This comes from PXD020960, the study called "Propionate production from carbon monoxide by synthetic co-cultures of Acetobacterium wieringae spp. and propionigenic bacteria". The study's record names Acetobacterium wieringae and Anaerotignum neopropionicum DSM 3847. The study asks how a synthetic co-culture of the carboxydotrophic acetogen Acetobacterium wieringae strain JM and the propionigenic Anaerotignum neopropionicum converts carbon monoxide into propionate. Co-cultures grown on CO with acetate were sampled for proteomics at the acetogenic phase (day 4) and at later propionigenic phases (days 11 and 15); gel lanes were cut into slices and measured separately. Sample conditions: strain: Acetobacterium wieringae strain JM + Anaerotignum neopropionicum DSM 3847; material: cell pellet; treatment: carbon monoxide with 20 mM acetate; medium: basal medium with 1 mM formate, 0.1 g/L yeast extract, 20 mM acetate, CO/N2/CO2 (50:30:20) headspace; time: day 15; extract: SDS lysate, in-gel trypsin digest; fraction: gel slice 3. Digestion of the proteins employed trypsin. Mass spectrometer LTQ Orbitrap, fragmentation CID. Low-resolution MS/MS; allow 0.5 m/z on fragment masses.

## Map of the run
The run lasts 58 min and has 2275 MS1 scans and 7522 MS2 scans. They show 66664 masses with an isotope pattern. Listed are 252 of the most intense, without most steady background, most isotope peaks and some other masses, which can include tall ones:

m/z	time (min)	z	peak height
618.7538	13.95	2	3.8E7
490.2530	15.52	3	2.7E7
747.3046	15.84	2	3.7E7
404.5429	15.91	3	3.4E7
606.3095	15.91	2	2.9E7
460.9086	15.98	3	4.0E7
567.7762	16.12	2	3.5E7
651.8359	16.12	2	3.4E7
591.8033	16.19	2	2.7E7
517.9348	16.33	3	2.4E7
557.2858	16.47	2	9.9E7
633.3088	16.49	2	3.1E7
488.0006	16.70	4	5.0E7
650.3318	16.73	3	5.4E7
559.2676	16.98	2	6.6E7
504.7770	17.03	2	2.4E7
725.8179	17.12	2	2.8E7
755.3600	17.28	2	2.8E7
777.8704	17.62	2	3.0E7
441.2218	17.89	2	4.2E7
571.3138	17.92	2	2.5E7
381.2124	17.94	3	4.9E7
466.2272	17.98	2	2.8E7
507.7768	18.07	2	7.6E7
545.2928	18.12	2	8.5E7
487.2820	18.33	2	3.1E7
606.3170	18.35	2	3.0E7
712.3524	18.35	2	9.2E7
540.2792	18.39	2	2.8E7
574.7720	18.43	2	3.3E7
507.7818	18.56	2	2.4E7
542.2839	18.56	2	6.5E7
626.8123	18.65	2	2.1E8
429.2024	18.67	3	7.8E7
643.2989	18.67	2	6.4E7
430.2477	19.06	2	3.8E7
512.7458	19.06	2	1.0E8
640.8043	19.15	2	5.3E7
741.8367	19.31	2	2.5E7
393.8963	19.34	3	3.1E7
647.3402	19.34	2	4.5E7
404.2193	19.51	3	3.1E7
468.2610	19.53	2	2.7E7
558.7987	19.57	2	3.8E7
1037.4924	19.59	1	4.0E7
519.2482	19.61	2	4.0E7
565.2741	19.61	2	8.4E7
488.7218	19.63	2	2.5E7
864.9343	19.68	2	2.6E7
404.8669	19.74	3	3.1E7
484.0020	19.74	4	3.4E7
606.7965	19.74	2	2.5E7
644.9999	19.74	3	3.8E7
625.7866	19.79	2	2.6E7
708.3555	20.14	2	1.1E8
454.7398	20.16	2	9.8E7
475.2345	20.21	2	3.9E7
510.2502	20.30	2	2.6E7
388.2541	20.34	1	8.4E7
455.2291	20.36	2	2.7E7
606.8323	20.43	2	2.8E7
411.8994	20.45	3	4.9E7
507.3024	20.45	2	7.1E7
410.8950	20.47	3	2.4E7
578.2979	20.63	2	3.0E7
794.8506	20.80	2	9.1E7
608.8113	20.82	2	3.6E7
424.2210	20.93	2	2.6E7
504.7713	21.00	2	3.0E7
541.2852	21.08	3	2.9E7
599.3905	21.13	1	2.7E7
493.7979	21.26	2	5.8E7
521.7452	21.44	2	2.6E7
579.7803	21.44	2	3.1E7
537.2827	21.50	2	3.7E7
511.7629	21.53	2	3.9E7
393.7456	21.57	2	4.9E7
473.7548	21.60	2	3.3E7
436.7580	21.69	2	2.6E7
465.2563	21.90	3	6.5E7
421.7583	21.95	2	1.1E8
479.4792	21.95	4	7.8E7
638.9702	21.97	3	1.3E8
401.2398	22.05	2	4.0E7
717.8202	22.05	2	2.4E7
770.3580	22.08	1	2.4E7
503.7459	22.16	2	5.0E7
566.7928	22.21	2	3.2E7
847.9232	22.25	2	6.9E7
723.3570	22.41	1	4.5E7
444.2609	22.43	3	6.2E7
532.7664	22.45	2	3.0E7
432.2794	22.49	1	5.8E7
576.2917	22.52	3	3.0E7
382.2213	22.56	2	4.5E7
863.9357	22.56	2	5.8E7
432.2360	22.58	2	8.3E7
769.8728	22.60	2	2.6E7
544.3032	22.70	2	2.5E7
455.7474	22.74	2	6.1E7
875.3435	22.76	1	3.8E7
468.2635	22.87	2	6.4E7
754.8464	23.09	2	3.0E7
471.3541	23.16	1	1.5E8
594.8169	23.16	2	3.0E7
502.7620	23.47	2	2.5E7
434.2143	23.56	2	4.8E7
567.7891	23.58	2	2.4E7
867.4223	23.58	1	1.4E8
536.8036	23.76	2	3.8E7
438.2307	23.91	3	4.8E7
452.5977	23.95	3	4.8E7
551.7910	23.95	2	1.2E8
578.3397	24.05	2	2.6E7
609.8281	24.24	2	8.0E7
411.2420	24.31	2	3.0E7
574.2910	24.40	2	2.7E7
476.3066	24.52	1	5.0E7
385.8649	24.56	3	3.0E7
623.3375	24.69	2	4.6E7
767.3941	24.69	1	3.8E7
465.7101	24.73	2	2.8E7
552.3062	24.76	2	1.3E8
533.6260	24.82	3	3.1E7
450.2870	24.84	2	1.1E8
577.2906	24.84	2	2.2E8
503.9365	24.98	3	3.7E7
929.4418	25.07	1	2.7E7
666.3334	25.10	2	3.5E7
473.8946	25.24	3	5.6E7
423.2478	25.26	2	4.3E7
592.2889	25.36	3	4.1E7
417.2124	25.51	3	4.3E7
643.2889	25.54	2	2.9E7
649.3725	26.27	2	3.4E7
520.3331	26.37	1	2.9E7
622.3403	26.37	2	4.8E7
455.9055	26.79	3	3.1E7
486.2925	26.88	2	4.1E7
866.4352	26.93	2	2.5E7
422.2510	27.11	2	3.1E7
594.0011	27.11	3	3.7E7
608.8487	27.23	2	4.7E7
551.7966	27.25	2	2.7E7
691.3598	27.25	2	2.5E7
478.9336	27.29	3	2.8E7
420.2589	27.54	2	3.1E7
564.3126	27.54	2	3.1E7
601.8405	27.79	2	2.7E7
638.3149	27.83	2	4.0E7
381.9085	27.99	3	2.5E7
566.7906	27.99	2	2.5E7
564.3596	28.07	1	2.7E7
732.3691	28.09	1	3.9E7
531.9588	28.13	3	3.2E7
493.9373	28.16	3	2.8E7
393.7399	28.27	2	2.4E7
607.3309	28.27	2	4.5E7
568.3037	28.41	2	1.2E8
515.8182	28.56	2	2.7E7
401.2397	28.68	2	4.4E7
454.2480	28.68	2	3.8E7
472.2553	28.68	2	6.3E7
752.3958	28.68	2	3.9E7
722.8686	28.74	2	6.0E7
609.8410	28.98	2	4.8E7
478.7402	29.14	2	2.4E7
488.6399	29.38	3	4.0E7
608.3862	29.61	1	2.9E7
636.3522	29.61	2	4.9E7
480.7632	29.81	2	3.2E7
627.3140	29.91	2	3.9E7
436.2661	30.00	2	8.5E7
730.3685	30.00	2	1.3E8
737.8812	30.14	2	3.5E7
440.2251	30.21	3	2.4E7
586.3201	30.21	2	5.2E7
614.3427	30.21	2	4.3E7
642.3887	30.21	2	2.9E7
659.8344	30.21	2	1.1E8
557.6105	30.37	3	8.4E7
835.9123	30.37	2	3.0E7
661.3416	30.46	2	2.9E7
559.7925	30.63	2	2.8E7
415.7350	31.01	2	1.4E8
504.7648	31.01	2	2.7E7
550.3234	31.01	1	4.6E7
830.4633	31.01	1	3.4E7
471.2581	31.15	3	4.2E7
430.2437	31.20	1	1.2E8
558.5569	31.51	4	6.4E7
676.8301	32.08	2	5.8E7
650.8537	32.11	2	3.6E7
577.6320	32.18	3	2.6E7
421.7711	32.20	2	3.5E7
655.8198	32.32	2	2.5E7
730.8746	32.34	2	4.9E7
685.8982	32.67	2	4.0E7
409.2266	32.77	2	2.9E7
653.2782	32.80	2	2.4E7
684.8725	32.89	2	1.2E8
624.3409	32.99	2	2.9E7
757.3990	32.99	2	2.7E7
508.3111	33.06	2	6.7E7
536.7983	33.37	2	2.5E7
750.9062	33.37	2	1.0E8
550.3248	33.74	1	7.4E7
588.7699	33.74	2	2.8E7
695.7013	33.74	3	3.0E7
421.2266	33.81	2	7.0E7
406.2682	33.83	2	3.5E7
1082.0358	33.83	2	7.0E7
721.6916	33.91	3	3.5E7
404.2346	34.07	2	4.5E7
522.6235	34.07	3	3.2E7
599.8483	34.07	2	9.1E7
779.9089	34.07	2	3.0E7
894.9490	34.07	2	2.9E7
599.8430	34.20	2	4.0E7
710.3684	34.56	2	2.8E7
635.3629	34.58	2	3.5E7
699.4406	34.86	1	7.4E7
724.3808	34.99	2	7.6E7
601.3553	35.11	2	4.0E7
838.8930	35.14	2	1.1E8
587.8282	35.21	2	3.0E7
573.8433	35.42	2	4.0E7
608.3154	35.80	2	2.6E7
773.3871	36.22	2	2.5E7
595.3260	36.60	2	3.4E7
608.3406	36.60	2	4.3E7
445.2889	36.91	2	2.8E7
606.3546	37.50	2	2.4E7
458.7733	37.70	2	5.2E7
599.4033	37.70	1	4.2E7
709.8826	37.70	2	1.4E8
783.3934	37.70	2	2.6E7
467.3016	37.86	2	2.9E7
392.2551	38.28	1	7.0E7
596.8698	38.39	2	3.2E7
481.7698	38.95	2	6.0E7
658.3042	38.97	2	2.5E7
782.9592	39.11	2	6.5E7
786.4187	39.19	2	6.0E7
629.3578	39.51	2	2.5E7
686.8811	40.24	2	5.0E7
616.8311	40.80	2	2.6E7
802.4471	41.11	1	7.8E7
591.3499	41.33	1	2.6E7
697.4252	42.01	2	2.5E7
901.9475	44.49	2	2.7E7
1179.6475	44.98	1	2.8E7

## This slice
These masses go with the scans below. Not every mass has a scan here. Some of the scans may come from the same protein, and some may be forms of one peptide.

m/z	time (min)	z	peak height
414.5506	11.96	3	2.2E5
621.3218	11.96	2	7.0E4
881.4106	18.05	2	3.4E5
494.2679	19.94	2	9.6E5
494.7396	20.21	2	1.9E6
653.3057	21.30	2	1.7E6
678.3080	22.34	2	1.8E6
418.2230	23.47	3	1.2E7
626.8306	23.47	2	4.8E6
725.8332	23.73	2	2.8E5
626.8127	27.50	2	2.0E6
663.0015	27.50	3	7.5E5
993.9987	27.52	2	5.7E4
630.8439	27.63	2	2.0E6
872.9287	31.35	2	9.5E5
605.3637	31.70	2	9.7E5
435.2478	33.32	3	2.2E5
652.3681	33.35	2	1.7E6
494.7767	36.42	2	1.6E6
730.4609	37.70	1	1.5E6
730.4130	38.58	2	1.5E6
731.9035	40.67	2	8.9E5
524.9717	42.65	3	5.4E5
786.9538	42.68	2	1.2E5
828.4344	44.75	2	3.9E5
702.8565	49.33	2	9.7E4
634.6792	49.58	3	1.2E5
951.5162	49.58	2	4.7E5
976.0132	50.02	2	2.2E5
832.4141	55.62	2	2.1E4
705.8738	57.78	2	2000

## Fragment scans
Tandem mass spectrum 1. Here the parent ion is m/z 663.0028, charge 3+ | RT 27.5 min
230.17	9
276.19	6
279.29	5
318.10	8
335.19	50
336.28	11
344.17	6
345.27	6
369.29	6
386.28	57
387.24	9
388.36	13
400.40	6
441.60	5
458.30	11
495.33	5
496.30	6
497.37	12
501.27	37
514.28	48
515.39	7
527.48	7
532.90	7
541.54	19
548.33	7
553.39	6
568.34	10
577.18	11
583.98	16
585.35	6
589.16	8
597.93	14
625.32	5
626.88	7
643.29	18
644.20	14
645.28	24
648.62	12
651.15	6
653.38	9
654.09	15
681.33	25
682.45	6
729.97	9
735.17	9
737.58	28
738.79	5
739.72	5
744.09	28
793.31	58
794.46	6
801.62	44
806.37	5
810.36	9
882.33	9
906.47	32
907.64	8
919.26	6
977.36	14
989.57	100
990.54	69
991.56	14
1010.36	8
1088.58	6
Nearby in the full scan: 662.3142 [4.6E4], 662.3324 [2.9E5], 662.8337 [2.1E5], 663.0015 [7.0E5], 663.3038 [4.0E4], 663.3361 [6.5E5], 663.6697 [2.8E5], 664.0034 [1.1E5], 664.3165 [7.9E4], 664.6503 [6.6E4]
Best candidate: NKDGVPATVQAIEYDPNR
Reliability: very likely
Fragment assignments: 369.29 = y3-NH3, 386.28 = y3, 496.30 = b5-H2O, 501.27 = y4, 514.28 = b5, 515.39 = b5 M+1, 541.54 = b11++, 553.39 = y9++, 597.93 = b12++, 653.38 = y11++ or b13-H2O++, 737.58 = y13++, 744.09 = b14++, 793.31 = y6, 794.46 = y6 M+1, 801.62 = b15++, 906.47 = y7, 907.64 = y7 M+1, 977.36 = y8

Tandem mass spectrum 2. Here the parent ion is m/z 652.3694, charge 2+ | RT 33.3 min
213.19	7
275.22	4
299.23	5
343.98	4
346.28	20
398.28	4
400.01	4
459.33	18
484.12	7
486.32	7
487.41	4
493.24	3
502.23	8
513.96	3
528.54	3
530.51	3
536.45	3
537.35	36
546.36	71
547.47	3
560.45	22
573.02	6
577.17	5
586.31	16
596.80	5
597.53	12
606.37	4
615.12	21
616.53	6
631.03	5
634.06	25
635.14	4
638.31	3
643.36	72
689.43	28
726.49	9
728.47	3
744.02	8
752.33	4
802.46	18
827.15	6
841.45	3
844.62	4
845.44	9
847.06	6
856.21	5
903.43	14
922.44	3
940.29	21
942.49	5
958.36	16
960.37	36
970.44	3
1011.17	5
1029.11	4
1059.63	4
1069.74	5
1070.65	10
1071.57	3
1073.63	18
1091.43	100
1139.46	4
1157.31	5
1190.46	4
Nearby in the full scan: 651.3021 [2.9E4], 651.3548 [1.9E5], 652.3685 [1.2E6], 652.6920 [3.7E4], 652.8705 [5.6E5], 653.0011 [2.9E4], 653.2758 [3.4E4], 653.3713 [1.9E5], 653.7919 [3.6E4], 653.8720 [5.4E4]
Best candidate: IVMGTLETIAQK
Reliability: near certain
Fragment assignments: 213.19 = b2, 275.22 = y2, 346.28 = y3, 459.33 = y4, 484.12 = b5-H2O, 502.23 = b5, 537.35 = y10-H2O++, 546.36 = y10++, 560.45 = y5, 615.12 = b6, 643.36 = prec-H2O++, 689.43 = y6, 726.49 = b7-H2O, 802.46 = y7, 845.44 = b8, 903.43 = y8, 942.49 = y9-H2O, 958.36 = b9, 960.37 = y9, 1073.63 = y10-H2O, 1091.43 = y10, 1139.46 = b11-H2O

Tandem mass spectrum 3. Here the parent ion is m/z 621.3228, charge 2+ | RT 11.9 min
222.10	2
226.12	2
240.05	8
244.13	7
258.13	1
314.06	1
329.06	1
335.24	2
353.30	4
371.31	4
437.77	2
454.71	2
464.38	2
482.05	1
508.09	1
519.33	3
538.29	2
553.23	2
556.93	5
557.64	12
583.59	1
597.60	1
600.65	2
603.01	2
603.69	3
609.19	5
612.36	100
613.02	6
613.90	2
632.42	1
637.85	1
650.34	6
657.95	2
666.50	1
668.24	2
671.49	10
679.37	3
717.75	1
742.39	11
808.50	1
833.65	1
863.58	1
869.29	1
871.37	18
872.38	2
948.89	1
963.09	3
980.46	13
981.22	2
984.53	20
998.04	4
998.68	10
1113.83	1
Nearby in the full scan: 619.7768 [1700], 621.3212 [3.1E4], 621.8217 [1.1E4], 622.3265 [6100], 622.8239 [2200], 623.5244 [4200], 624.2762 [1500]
Best candidate: EKIEANPSEPK
Reliability: near certain
Fragment assignments: 226.12 = y2-H2O, 240.05 = b2-H2O, 244.13 = y2, 353.30 = b3-H2O, 371.31 = b3, 553.23 = b5-H2O, 556.93 = y10++, 557.64 = y5, 612.36 = prec-H2O++, 671.49 = y6, 742.39 = y7, 871.37 = y8, 872.38 = y8 M+1, 980.46 = b9-H2O, 984.53 = y9, 998.68 = b9

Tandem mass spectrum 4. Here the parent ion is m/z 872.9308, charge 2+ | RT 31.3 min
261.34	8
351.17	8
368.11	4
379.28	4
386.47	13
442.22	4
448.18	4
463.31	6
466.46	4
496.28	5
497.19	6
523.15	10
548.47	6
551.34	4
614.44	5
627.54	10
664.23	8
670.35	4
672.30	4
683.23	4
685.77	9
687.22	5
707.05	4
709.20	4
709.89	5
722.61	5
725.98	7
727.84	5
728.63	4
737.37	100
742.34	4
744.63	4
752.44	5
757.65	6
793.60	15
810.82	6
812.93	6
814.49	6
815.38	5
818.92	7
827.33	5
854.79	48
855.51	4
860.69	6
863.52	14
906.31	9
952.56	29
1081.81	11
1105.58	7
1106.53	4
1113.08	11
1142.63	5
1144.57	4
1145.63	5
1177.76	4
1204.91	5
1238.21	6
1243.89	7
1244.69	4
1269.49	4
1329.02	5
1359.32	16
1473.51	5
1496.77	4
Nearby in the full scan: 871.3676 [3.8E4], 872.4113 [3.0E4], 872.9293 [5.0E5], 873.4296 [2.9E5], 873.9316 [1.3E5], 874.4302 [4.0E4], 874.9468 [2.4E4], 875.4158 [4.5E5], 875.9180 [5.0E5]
Against scan 1, the neutral mass is about 242.14 Da lighter. Shared peaks include that scan's y3, y6, y7 and y13++.
Best candidate: DGVPATVQAIEYDPNR
Reliability: near certain
Fragment assignments: 351.17 = b4-H2O, 386.47 = y3, 523.15 = b6-H2O, 664.23 = y5, 737.37 = y13++, 793.60 = y6, 906.31 = y7, 952.56 = b10, 1081.81 = b11, 1105.58 = y9, 1106.53 = y9 M+1

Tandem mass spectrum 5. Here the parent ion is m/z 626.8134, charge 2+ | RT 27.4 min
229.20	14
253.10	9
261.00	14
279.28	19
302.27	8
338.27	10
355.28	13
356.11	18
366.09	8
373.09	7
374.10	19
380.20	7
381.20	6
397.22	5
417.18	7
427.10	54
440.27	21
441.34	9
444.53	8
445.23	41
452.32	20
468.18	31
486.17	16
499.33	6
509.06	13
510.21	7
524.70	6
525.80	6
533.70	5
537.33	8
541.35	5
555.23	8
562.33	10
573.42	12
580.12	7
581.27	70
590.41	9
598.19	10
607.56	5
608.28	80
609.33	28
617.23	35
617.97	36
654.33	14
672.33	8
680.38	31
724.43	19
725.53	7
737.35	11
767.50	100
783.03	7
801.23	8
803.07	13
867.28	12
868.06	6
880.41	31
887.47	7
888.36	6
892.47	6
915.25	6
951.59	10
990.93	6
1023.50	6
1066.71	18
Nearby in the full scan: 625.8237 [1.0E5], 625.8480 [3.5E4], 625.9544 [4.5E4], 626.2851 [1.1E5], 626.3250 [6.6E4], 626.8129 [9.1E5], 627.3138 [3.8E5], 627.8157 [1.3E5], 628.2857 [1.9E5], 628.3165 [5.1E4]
Best candidate: SVDALSVENYR
Reliability: near certain
Fragment assignments: 302.27 = b3, 338.27 = y2, 355.28 = b4-H2O, 373.09 = b4, 452.32 = y3, 486.17 = b5, 533.70 = y9++, 555.23 = b6-H2O, 573.42 = b6, 581.27 = y4, 617.97 = prec-H2O++, 654.33 = b7-H2O, 672.33 = b7, 680.38 = y5, 767.50 = y6, 801.23 = b8, 880.41 = y7, 887.47 = a9, 951.59 = y8, 1066.71 = y9

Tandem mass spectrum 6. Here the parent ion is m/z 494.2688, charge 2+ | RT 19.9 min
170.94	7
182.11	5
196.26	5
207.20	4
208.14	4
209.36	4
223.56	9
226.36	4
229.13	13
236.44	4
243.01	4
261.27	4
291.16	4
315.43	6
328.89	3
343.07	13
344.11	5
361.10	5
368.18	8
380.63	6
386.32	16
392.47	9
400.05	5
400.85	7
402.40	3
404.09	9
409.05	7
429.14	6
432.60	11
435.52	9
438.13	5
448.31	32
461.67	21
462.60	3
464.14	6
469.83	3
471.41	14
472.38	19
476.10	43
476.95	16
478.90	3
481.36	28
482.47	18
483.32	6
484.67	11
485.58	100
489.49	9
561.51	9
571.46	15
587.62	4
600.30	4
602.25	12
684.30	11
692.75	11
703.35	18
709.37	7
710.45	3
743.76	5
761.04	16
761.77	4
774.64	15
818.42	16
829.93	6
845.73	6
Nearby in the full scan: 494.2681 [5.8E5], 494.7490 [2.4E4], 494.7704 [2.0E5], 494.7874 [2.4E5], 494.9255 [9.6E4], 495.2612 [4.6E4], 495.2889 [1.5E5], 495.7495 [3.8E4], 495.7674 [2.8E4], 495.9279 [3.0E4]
Best candidate: LGNTLPMNK
Reliability: near certain
Fragment assignments: 261.27 = y2, 368.18 = b4-H2O, 386.32 = b4, 392.47 = y3, 481.36 = b5-H2O, 485.58 = prec-H2O++, 489.49 = y4, 602.25 = y5, 703.35 = y6, 709.37 = b7-H2O

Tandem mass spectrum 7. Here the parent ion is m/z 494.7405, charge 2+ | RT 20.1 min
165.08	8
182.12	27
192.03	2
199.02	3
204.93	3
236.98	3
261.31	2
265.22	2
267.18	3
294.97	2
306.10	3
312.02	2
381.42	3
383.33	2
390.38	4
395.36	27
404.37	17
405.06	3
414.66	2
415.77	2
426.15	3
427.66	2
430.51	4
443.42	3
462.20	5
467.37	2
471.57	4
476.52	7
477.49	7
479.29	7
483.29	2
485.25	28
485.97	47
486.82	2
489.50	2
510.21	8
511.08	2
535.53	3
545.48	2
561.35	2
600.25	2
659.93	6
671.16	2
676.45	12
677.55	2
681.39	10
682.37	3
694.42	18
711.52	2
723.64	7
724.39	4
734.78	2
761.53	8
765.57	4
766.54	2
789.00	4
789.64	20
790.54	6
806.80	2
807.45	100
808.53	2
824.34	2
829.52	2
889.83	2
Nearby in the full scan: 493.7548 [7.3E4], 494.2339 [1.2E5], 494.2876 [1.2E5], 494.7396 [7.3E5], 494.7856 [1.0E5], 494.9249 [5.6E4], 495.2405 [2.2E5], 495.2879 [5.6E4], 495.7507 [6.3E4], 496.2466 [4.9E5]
Best candidate: VHTGDPSIY
Reliability: near certain
Fragment assignments: 165.08 = y1-NH3, 182.12 = y1, 395.36 = b4 or b8-H2O++, 404.37 = b8++, 479.29 = y4, 485.97 = prec-H2O++, 510.21 = b5, 511.08 = b5 M+1, 676.45 = b7-H2O, 677.55 = b7-H2O M+1, 694.42 = b7, 807.45 = b8, 808.53 = b8 M+1

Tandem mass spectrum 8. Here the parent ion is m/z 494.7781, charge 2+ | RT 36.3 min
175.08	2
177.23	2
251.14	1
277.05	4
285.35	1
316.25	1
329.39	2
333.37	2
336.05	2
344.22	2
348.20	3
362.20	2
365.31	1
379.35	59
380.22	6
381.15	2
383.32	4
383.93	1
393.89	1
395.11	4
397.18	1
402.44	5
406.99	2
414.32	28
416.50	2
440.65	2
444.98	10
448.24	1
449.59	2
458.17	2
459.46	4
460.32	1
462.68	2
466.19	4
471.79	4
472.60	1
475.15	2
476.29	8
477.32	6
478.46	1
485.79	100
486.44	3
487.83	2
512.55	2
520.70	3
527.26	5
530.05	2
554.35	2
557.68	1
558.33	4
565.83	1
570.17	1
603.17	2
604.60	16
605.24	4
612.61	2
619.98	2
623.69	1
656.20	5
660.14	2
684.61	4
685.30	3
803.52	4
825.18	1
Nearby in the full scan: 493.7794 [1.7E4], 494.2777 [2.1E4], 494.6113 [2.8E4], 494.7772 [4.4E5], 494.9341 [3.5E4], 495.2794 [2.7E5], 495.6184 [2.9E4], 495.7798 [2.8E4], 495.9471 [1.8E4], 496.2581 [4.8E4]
Best candidate: QGFEIPGIK
Reliability: very likely
Fragment assignments: 414.32 = y4, 444.98 = b4-NH3, 485.79 = prec-H2O++, 527.26 = y5, 558.33 = b5-NH3, 803.52 = y7

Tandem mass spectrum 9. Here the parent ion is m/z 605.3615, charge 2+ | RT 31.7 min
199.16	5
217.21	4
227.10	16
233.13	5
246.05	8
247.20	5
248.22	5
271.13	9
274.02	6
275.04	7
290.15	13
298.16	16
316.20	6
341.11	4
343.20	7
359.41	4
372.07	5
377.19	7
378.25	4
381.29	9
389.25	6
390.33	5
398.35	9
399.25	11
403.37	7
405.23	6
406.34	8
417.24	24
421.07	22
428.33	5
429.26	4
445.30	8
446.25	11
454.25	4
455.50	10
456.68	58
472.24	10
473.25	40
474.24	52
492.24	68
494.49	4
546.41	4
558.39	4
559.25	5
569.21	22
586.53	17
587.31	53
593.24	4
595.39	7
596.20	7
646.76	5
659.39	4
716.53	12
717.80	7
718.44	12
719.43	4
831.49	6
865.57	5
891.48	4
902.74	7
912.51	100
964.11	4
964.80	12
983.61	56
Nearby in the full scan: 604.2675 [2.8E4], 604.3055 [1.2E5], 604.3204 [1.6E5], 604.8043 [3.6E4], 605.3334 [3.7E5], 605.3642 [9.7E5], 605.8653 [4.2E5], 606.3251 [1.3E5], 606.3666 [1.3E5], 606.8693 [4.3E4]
Best candidate: ILAPVGLQVGDK
Reliability: near certain
Fragment assignments: 199.16 = a2, 227.10 = b2, 298.16 = b3, 377.19 = b4-H2O, 399.25 = y8-H2O++, 456.68 = y9++, 492.24 = y10++, 494.49 = b5, 546.41 = y5, 659.39 = y6, 716.53 = y7, 891.48 = b9, 912.51 = y9, 983.61 = y10

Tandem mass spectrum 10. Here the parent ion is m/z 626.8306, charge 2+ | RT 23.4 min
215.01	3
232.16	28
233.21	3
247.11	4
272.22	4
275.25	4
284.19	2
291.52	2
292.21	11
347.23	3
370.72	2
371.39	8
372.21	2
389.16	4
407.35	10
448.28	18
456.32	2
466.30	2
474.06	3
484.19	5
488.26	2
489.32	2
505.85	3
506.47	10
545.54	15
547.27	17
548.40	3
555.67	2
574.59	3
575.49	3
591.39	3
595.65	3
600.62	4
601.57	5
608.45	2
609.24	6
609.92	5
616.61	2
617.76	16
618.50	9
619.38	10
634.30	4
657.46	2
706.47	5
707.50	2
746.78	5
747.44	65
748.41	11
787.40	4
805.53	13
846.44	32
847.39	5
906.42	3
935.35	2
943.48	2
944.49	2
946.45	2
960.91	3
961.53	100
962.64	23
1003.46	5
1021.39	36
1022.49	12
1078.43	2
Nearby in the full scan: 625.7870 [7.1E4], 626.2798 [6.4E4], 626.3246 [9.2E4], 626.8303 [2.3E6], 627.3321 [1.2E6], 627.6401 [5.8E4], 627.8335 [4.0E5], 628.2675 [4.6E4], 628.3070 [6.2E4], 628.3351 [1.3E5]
Best candidate: YKDVLSVTDGR
Reliability: near certain
Fragment assignments: 232.16 = y2, 275.25 = b2-NH3, 292.21 = b2, 347.23 = y3, 389.16 = b3-H2O, 407.35 = b3, 448.28 = y4, 488.26 = b4-H2O, 506.47 = b4, 545.54 = y10++, 547.27 = y5, 548.40 = y5 M+1, 591.39 = a5, 617.76 = prec-H2O++, 619.38 = b5, 634.30 = y6, 706.47 = b6, 707.50 = b6 M+1, 747.44 = y7, 748.41 = y7 M+1, 787.40 = b7-H2O, 805.53 = b7, 846.44 = y8, 847.39 = y8 M+1, 906.42 = b8, 943.48 = y9-H2O, 944.49 = y9-NH3, 961.53 = y9, 962.64 = y9 M+1, 1003.46 = b9-H2O, 1021.39 = b9, 1022.49 = b9 M+1

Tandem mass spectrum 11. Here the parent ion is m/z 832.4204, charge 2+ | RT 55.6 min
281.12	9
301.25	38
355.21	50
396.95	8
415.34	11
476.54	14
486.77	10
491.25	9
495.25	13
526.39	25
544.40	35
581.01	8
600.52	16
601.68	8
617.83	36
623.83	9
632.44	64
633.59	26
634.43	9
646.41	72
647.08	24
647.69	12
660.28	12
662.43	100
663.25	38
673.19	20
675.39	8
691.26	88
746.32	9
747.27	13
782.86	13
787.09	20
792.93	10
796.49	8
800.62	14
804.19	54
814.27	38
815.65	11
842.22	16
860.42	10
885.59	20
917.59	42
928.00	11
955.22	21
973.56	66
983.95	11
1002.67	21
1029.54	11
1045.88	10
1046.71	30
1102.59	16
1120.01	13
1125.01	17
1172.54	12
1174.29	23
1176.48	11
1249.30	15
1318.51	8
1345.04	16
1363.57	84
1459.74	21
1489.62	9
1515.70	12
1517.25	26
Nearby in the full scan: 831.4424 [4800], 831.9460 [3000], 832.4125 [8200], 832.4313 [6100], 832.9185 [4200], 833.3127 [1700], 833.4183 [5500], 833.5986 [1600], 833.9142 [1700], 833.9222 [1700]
Best candidate: EFDLLELLM[Oxidation]ENPGK
Reliability: near certain
Fragment assignments: 301.25 = y3, 415.34 = y4, 544.40 = y5, 691.26 = y6, 747.27 = b6, 804.19 = y7, 860.42 = b7, 917.59 = y8, 973.56 = b8, 1029.54 = y9-NH3, 1046.71 = y9, 1102.59 = b9-H2O, 1363.57 = b11

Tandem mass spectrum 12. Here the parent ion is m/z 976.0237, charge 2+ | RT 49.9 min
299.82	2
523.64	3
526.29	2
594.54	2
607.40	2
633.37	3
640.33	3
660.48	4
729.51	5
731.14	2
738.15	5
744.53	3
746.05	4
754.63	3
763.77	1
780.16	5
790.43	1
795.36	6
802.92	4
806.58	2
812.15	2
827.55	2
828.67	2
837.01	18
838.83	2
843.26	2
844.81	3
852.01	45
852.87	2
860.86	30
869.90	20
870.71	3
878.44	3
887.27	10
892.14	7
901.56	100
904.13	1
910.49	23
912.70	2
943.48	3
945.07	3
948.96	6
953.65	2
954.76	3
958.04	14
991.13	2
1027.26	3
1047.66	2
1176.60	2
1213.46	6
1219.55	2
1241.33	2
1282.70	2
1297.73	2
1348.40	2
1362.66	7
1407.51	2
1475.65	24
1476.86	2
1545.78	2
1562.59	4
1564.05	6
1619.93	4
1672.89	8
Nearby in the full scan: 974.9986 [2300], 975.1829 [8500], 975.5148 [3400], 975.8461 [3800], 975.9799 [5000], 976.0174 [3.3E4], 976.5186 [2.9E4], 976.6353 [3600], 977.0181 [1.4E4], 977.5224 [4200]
Best candidate: IVPEWLSVDHDALSGTVL
Reliability: very likely
Fragment assignments: 660.48 = y7, 852.01 = b16-H2O++, 860.86 = b16++ or y16-H2O++, 869.90 = y16++, 901.56 = b17-H2O++, 910.49 = b17++ or y17-H2O++, 1027.26 = y10, 1176.60 = b10, 1213.46 = y12, 1362.66 = b12, 1475.65 = b13, 1562.59 = b14, 1619.93 = b15

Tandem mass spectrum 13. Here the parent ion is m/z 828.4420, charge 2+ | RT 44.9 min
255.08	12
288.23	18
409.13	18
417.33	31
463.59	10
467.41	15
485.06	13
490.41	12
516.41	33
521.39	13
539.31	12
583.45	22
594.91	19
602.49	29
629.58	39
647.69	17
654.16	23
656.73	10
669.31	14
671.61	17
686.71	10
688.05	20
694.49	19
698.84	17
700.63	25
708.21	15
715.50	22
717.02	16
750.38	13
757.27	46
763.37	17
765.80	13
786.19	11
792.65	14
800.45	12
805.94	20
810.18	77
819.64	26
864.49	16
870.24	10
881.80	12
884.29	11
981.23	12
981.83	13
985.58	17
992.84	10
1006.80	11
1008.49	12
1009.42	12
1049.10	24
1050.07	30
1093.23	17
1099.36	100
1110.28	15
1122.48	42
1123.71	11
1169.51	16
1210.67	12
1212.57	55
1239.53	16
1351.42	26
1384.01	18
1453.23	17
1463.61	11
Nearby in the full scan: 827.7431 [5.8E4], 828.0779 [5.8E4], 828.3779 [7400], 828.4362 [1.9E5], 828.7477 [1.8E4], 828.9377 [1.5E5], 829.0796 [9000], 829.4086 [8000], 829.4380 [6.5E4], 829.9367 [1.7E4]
Best candidate: ENAELNDLGALVEIR
Reliability: very likely
Fragment assignments: 288.23 = y2, 417.33 = y3, 516.41 = y4, 539.31 = b5-H2O, 629.58 = y5, 671.61 = y12++ or b6, 700.63 = y6, 757.27 = y7, 819.64 = prec-H2O++, 985.58 = y9, 1009.42 = b10-H2O, 1099.36 = y10, 1122.48 = b11-H2O, 1212.57 = y11, 1239.53 = b12

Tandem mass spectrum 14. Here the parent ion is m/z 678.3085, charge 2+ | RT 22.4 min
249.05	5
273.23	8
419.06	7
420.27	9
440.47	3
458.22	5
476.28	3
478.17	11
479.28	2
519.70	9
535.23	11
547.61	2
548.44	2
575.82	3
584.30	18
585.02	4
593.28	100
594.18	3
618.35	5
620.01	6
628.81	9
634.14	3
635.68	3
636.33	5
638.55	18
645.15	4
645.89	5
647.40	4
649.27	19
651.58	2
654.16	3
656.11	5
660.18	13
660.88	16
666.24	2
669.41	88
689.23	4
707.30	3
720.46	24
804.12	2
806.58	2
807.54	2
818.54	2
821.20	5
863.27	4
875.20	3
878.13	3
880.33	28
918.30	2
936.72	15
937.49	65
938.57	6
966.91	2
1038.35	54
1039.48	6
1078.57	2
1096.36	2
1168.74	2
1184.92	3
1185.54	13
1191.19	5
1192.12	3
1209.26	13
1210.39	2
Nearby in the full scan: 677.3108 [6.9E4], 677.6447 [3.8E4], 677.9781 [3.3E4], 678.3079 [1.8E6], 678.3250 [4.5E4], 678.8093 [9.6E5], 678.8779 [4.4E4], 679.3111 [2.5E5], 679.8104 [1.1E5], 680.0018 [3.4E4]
Best candidate: VAFTGC[Carbamidomethyl]ANDC[Carbamidomethyl]IK
Reliability: near certain
Fragment assignments: 419.06 = b4, 420.27 = y3, 458.22 = b5-H2O, 476.28 = b5, 519.70 = y9++, 535.23 = y4, 584.30 = y10-H2O++, 593.28 = y10++, 618.35 = b6-H2O, 628.81 = y11++, 636.33 = b6, 649.27 = y5, 669.41 = prec-H2O++, 689.23 = b7-H2O, 707.30 = b7, 720.46 = y6, 821.20 = b8, 863.27 = y7-NH3, 880.33 = y7, 918.30 = b9-H2O, 937.49 = y8, 938.57 = y8 M+1, 1038.35 = y9, 1039.48 = y9 M+1, 1096.36 = b10, 1185.54 = y10, 1209.26 = b11, 1210.39 = b11 M+1

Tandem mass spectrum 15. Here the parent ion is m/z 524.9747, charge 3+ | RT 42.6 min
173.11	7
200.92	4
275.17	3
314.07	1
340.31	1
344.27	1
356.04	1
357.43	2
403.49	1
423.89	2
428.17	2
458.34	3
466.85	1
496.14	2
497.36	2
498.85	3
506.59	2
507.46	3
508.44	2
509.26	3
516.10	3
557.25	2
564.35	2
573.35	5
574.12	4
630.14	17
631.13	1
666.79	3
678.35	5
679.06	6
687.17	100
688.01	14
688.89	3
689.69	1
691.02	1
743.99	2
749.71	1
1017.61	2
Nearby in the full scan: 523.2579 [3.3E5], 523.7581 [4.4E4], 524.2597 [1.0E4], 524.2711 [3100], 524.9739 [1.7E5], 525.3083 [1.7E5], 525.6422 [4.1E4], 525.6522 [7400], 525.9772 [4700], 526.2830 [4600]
Best candidate: SLNLEPVFLGIDKK
Reliability: very likely
Fragment assignments: 173.11 = a2, 200.92 = b2, 275.17 = y2, 458.34 = y12+++, 507.46 = b9++, 509.26 = y9++, 557.25 = b5, 564.35 = y10-H2O++, 573.35 = y10++, 630.14 = y11++, 687.17 = y12++

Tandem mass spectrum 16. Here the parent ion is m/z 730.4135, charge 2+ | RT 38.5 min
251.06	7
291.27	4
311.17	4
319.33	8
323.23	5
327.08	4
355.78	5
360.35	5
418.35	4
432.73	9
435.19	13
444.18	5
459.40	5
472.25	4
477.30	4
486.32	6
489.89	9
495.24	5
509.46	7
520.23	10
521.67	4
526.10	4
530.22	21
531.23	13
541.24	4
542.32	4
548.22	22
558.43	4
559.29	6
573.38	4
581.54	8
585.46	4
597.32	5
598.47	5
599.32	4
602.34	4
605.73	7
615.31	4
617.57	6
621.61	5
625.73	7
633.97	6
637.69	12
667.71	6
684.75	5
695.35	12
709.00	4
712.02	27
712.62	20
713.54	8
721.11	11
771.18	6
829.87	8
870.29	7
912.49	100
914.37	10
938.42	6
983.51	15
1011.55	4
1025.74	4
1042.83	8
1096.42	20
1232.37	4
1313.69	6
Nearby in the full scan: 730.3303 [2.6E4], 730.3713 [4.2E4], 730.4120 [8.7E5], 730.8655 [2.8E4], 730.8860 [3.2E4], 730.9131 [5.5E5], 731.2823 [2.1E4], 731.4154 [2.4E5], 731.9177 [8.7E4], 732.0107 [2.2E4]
Compared with scan 9, the neutral mass is about 250.10 Da heavier. Shared peaks include that scan's y9 and y10. Moved by the same mass: that scan's b2 to 477.30 (b4 here), b3 to 548.22 (b5 here).
Best candidate: SYILAPVGLQVGDK
Reliability: near certain
Fragment assignments: 251.06 = b2, 418.35 = y4, 459.40 = b4-H2O, 477.30 = b4, 520.23 = a5, 530.22 = b5-H2O, 548.22 = b5, 721.11 = prec-H2O++, 912.49 = y9, 914.37 = b9, 983.51 = y10, 1096.42 = y11, 1313.69 = b13

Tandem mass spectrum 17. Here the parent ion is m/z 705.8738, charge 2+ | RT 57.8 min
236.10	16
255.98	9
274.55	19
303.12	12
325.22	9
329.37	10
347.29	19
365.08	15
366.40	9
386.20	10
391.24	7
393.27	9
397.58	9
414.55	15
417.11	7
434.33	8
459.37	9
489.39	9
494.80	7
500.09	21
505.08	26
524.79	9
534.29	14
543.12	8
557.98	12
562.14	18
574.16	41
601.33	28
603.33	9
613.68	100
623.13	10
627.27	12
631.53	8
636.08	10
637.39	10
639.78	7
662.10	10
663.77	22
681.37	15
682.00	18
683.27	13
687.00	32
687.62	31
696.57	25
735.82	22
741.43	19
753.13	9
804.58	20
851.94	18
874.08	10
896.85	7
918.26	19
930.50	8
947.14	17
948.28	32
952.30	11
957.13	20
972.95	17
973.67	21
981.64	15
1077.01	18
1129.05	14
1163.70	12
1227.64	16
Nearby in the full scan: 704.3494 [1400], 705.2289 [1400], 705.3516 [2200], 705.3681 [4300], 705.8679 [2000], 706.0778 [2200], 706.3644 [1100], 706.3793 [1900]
Best candidate: no confident match

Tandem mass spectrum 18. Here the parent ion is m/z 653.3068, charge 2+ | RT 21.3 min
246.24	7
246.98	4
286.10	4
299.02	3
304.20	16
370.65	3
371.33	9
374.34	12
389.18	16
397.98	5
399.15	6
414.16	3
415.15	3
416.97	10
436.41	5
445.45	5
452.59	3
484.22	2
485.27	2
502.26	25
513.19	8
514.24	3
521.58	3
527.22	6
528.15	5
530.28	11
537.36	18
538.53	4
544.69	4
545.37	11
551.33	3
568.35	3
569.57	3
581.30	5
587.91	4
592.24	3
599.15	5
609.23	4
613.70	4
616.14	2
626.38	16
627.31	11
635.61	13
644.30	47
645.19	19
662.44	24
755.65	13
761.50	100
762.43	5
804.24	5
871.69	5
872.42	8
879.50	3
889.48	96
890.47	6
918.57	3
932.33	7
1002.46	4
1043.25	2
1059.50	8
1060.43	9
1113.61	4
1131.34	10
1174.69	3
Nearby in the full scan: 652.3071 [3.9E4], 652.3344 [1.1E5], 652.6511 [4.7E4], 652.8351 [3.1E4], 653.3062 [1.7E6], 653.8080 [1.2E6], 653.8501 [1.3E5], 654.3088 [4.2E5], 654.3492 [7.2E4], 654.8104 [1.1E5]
Best candidate: MDGLQVC[Carbamidomethyl]QQAR
Reliability: near certain
Fragment assignments: 246.24 = y2, 246.98 = b2, 286.10 = b3-H2O, 304.20 = b3, 374.34 = y3, 389.18 = a4, 399.15 = b4-H2O, 416.97 = b4, 484.22 = y4-H2O, 485.27 = y4-NH3, 502.26 = y4, 527.22 = b5-H2O, 530.28 = y9++, 545.37 = b5, 587.91 = y10++, 626.38 = b6-H2O, 662.44 = y5, 761.50 = y6, 762.43 = y6 M+1, 804.24 = b7, 872.42 = y7-NH3, 889.48 = y7, 890.47 = y7 M+1, 932.33 = b8, 1002.46 = y8, 1059.50 = y9, 1060.43 = b9, 1113.61 = b10-H2O, 1131.34 = b10, 1174.69 = y10

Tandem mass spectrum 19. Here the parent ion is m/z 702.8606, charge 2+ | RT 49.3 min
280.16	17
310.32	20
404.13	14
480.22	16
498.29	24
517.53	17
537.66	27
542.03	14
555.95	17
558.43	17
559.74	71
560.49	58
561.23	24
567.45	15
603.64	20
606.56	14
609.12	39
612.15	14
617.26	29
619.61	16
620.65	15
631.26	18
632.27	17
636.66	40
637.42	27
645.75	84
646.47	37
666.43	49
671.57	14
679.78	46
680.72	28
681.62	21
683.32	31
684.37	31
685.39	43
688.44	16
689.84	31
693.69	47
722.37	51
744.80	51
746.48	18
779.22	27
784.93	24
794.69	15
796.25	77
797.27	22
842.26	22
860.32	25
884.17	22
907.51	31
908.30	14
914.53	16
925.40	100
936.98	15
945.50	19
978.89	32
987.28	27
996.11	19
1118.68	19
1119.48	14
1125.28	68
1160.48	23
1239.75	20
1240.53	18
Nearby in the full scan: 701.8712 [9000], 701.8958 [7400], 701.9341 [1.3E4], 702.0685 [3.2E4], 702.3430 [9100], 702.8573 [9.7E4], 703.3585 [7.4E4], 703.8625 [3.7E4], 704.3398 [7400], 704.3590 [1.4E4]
Best candidate: LGDVLNALEAENF
Reliability: near certain
Fragment assignments: 280.16 = y2, 480.22 = y4 or b5-H2O, 498.29 = b5, 609.12 = y5, 612.15 = b6, 683.32 = b7, 693.69 = prec-H2O++, 722.37 = y6, 796.25 = b8, 797.27 = b8 M+1, 907.51 = y8, 925.40 = b9, 1125.28 = b11

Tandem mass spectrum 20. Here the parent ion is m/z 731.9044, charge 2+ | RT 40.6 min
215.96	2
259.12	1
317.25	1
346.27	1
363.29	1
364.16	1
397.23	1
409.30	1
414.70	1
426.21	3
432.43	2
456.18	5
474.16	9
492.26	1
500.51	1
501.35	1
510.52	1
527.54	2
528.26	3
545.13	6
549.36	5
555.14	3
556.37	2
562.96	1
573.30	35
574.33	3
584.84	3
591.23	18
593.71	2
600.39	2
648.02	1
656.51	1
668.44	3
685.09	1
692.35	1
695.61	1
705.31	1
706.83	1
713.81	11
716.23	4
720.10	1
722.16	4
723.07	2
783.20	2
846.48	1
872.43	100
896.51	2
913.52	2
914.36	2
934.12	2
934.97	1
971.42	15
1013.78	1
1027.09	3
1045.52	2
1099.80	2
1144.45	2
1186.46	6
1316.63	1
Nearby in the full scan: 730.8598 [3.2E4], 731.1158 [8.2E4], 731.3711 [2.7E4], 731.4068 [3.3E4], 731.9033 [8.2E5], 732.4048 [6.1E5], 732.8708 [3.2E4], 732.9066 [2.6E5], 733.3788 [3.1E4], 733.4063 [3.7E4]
Best candidate: EFSQVPIIMVTAK
Reliability: near certain
Fragment assignments: 474.16 = b4-H2O, 549.36 = y5, 573.30 = b5-H2O, 584.84 = y11-H2O++, 591.23 = b5, 872.43 = y8, 896.51 = b8-H2O, 971.42 = y9, 1099.80 = y10, 1186.46 = y11

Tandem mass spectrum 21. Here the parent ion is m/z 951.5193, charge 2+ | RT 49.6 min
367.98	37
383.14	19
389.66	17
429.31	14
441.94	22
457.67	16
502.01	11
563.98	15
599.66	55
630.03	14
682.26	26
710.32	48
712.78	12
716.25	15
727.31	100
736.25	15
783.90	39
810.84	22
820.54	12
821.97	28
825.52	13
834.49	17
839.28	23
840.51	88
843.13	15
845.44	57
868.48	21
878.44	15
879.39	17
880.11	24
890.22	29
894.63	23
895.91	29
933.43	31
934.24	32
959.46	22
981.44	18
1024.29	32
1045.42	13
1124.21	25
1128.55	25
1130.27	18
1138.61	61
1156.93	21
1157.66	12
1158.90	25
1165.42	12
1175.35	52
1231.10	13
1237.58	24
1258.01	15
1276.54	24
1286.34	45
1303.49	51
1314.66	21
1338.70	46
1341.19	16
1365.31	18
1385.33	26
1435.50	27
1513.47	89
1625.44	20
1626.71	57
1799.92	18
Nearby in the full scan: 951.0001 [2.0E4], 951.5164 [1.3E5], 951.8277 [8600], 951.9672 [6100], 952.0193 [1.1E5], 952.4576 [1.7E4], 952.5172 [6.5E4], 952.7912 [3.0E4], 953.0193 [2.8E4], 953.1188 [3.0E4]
Best candidate: YGDIDTVNALLQPIIEK
Reliability: near certain
Fragment assignments: 502.01 = y4, 563.98 = b5, 710.32 = y6-NH3, 727.31 = y6, 736.25 = a7, 783.90 = y14++, 840.51 = y7, 878.44 = b8, 1024.29 = y9, 1045.42 = b10-NH3, 1138.61 = y10, 1175.35 = b11, 1237.58 = y11, 1303.49 = b12, 1338.70 = y12, 1513.47 = b14, 1626.71 = b15

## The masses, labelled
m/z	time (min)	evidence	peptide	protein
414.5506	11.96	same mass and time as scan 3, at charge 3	EKIEANPSEPK	Stage 0 sporulation protein A homolog (A0A136WES3)
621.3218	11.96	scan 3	EKIEANPSEPK	Stage 0 sporulation protein A homolog (A0A136WES3)
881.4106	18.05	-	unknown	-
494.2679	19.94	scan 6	LGNTLPMNK	rplB
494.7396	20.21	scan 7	VHTGDPSIY	cbiF
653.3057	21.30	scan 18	MDGLQVC[Carbamidomethyl]QQAR	Stage 0 sporulation protein A homolog (A0A136WES3)
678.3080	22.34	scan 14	VAFTGC[Carbamidomethyl]ANDC[Carbamidomethyl]IK	Sulfite reductase subunit C (A0A1F2PKM4)
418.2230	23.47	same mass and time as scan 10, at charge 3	YKDVLSVTDGR	rpsD
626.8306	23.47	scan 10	YKDVLSVTDGR	rpsD
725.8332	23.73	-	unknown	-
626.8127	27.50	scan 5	SVDALSVENYR	Sulfite reductase subunit C (A0A1F2PKM4)
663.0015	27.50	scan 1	NKDGVPATVQAIEYDPNR	rplB
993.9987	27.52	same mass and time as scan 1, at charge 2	NKDGVPATVQAIEYDPNR	rplB
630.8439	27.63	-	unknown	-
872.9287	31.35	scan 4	DGVPATVQAIEYDPNR	rplB
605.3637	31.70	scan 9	ILAPVGLQVGDK	rplB
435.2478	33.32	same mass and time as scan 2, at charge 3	IVMGTLETIAQK	cbiF
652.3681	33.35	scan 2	IVMGTLETIAQK	cbiF
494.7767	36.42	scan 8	QGFEIPGIK	Sulfite reductase subunit C (A0A1F2PKM4)
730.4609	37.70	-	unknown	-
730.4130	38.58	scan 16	SYILAPVGLQVGDK	rplB
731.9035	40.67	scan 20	EFSQVPIIMVTAK	Stage 0 sporulation protein A homolog (A0A136WES3)
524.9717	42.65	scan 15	SLNLEPVFLGIDKK	rpsD
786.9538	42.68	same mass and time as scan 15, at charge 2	SLNLEPVFLGIDKK	rpsD
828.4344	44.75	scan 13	ENAELNDLGALVEIR	prmA
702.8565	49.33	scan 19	LGDVLNALEAENF	prmA
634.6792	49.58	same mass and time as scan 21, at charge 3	YGDIDTVNALLQPIIEK	Sulfite reductase subunit C (A0A1F2PKM4)
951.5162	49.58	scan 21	YGDIDTVNALLQPIIEK	Sulfite reductase subunit C (A0A1F2PKM4)
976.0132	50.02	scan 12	IVPEWLSVDHDALSGTVL	rpsD
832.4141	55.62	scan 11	EFDLLELLM[Oxidation]ENPGK	Stage 0 sporulation protein A homolog (A0A136WES3)
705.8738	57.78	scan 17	unknown	-

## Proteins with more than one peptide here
- Scans 1, 4, 6, 9 and 16: 5 peptides of Large ribosomal subunit protein uL2 (rplB, A0A136WCQ2, Anaerotignum neopropionicum). These scans cover residues 70-87, 102-115 and 126-134 of its 276 residues.
- Scans 2 and 7: 2 peptides of Precorrin-4 C(11)-methyltransferase (cbiF, A0A1F2PNL0, Acetobacterium wieringae). These scans cover residues 80-88 and 200-211 of its 252 residues.
- Scans 3, 11, 18 and 20: 4 peptides of Stage 0 sporulation protein A homolog (yycF_1, A0A136WES3, Anaerotignum neopropionicum). These scans cover residues 59-82, 161-174 and 206-216 of its 229 residues.
- Scans 5, 8, 14 and 21: 4 peptides of Sulfite reductase subunit C (asrC_1, A0A1F2PKM4, Acetobacterium wieringae). These scans cover residues 60-85, 141-152 and 187-197 of its 322 residues.
- Scans 10, 12 and 15: 3 peptides of Small ribosomal subunit protein uS4 (rpsD, A0A136WCV2, Anaerotignum neopropionicum). These scans cover residues 14-27 and 149-177 of its 200 residues.
- Scans 13 and 19: 2 peptides of Ribosomal protein L11 methyltransferase (prmA, A0A1F2PEQ9, Acetobacterium wieringae). These scans cover residues 215-229 and 280-292 of its 312 residues.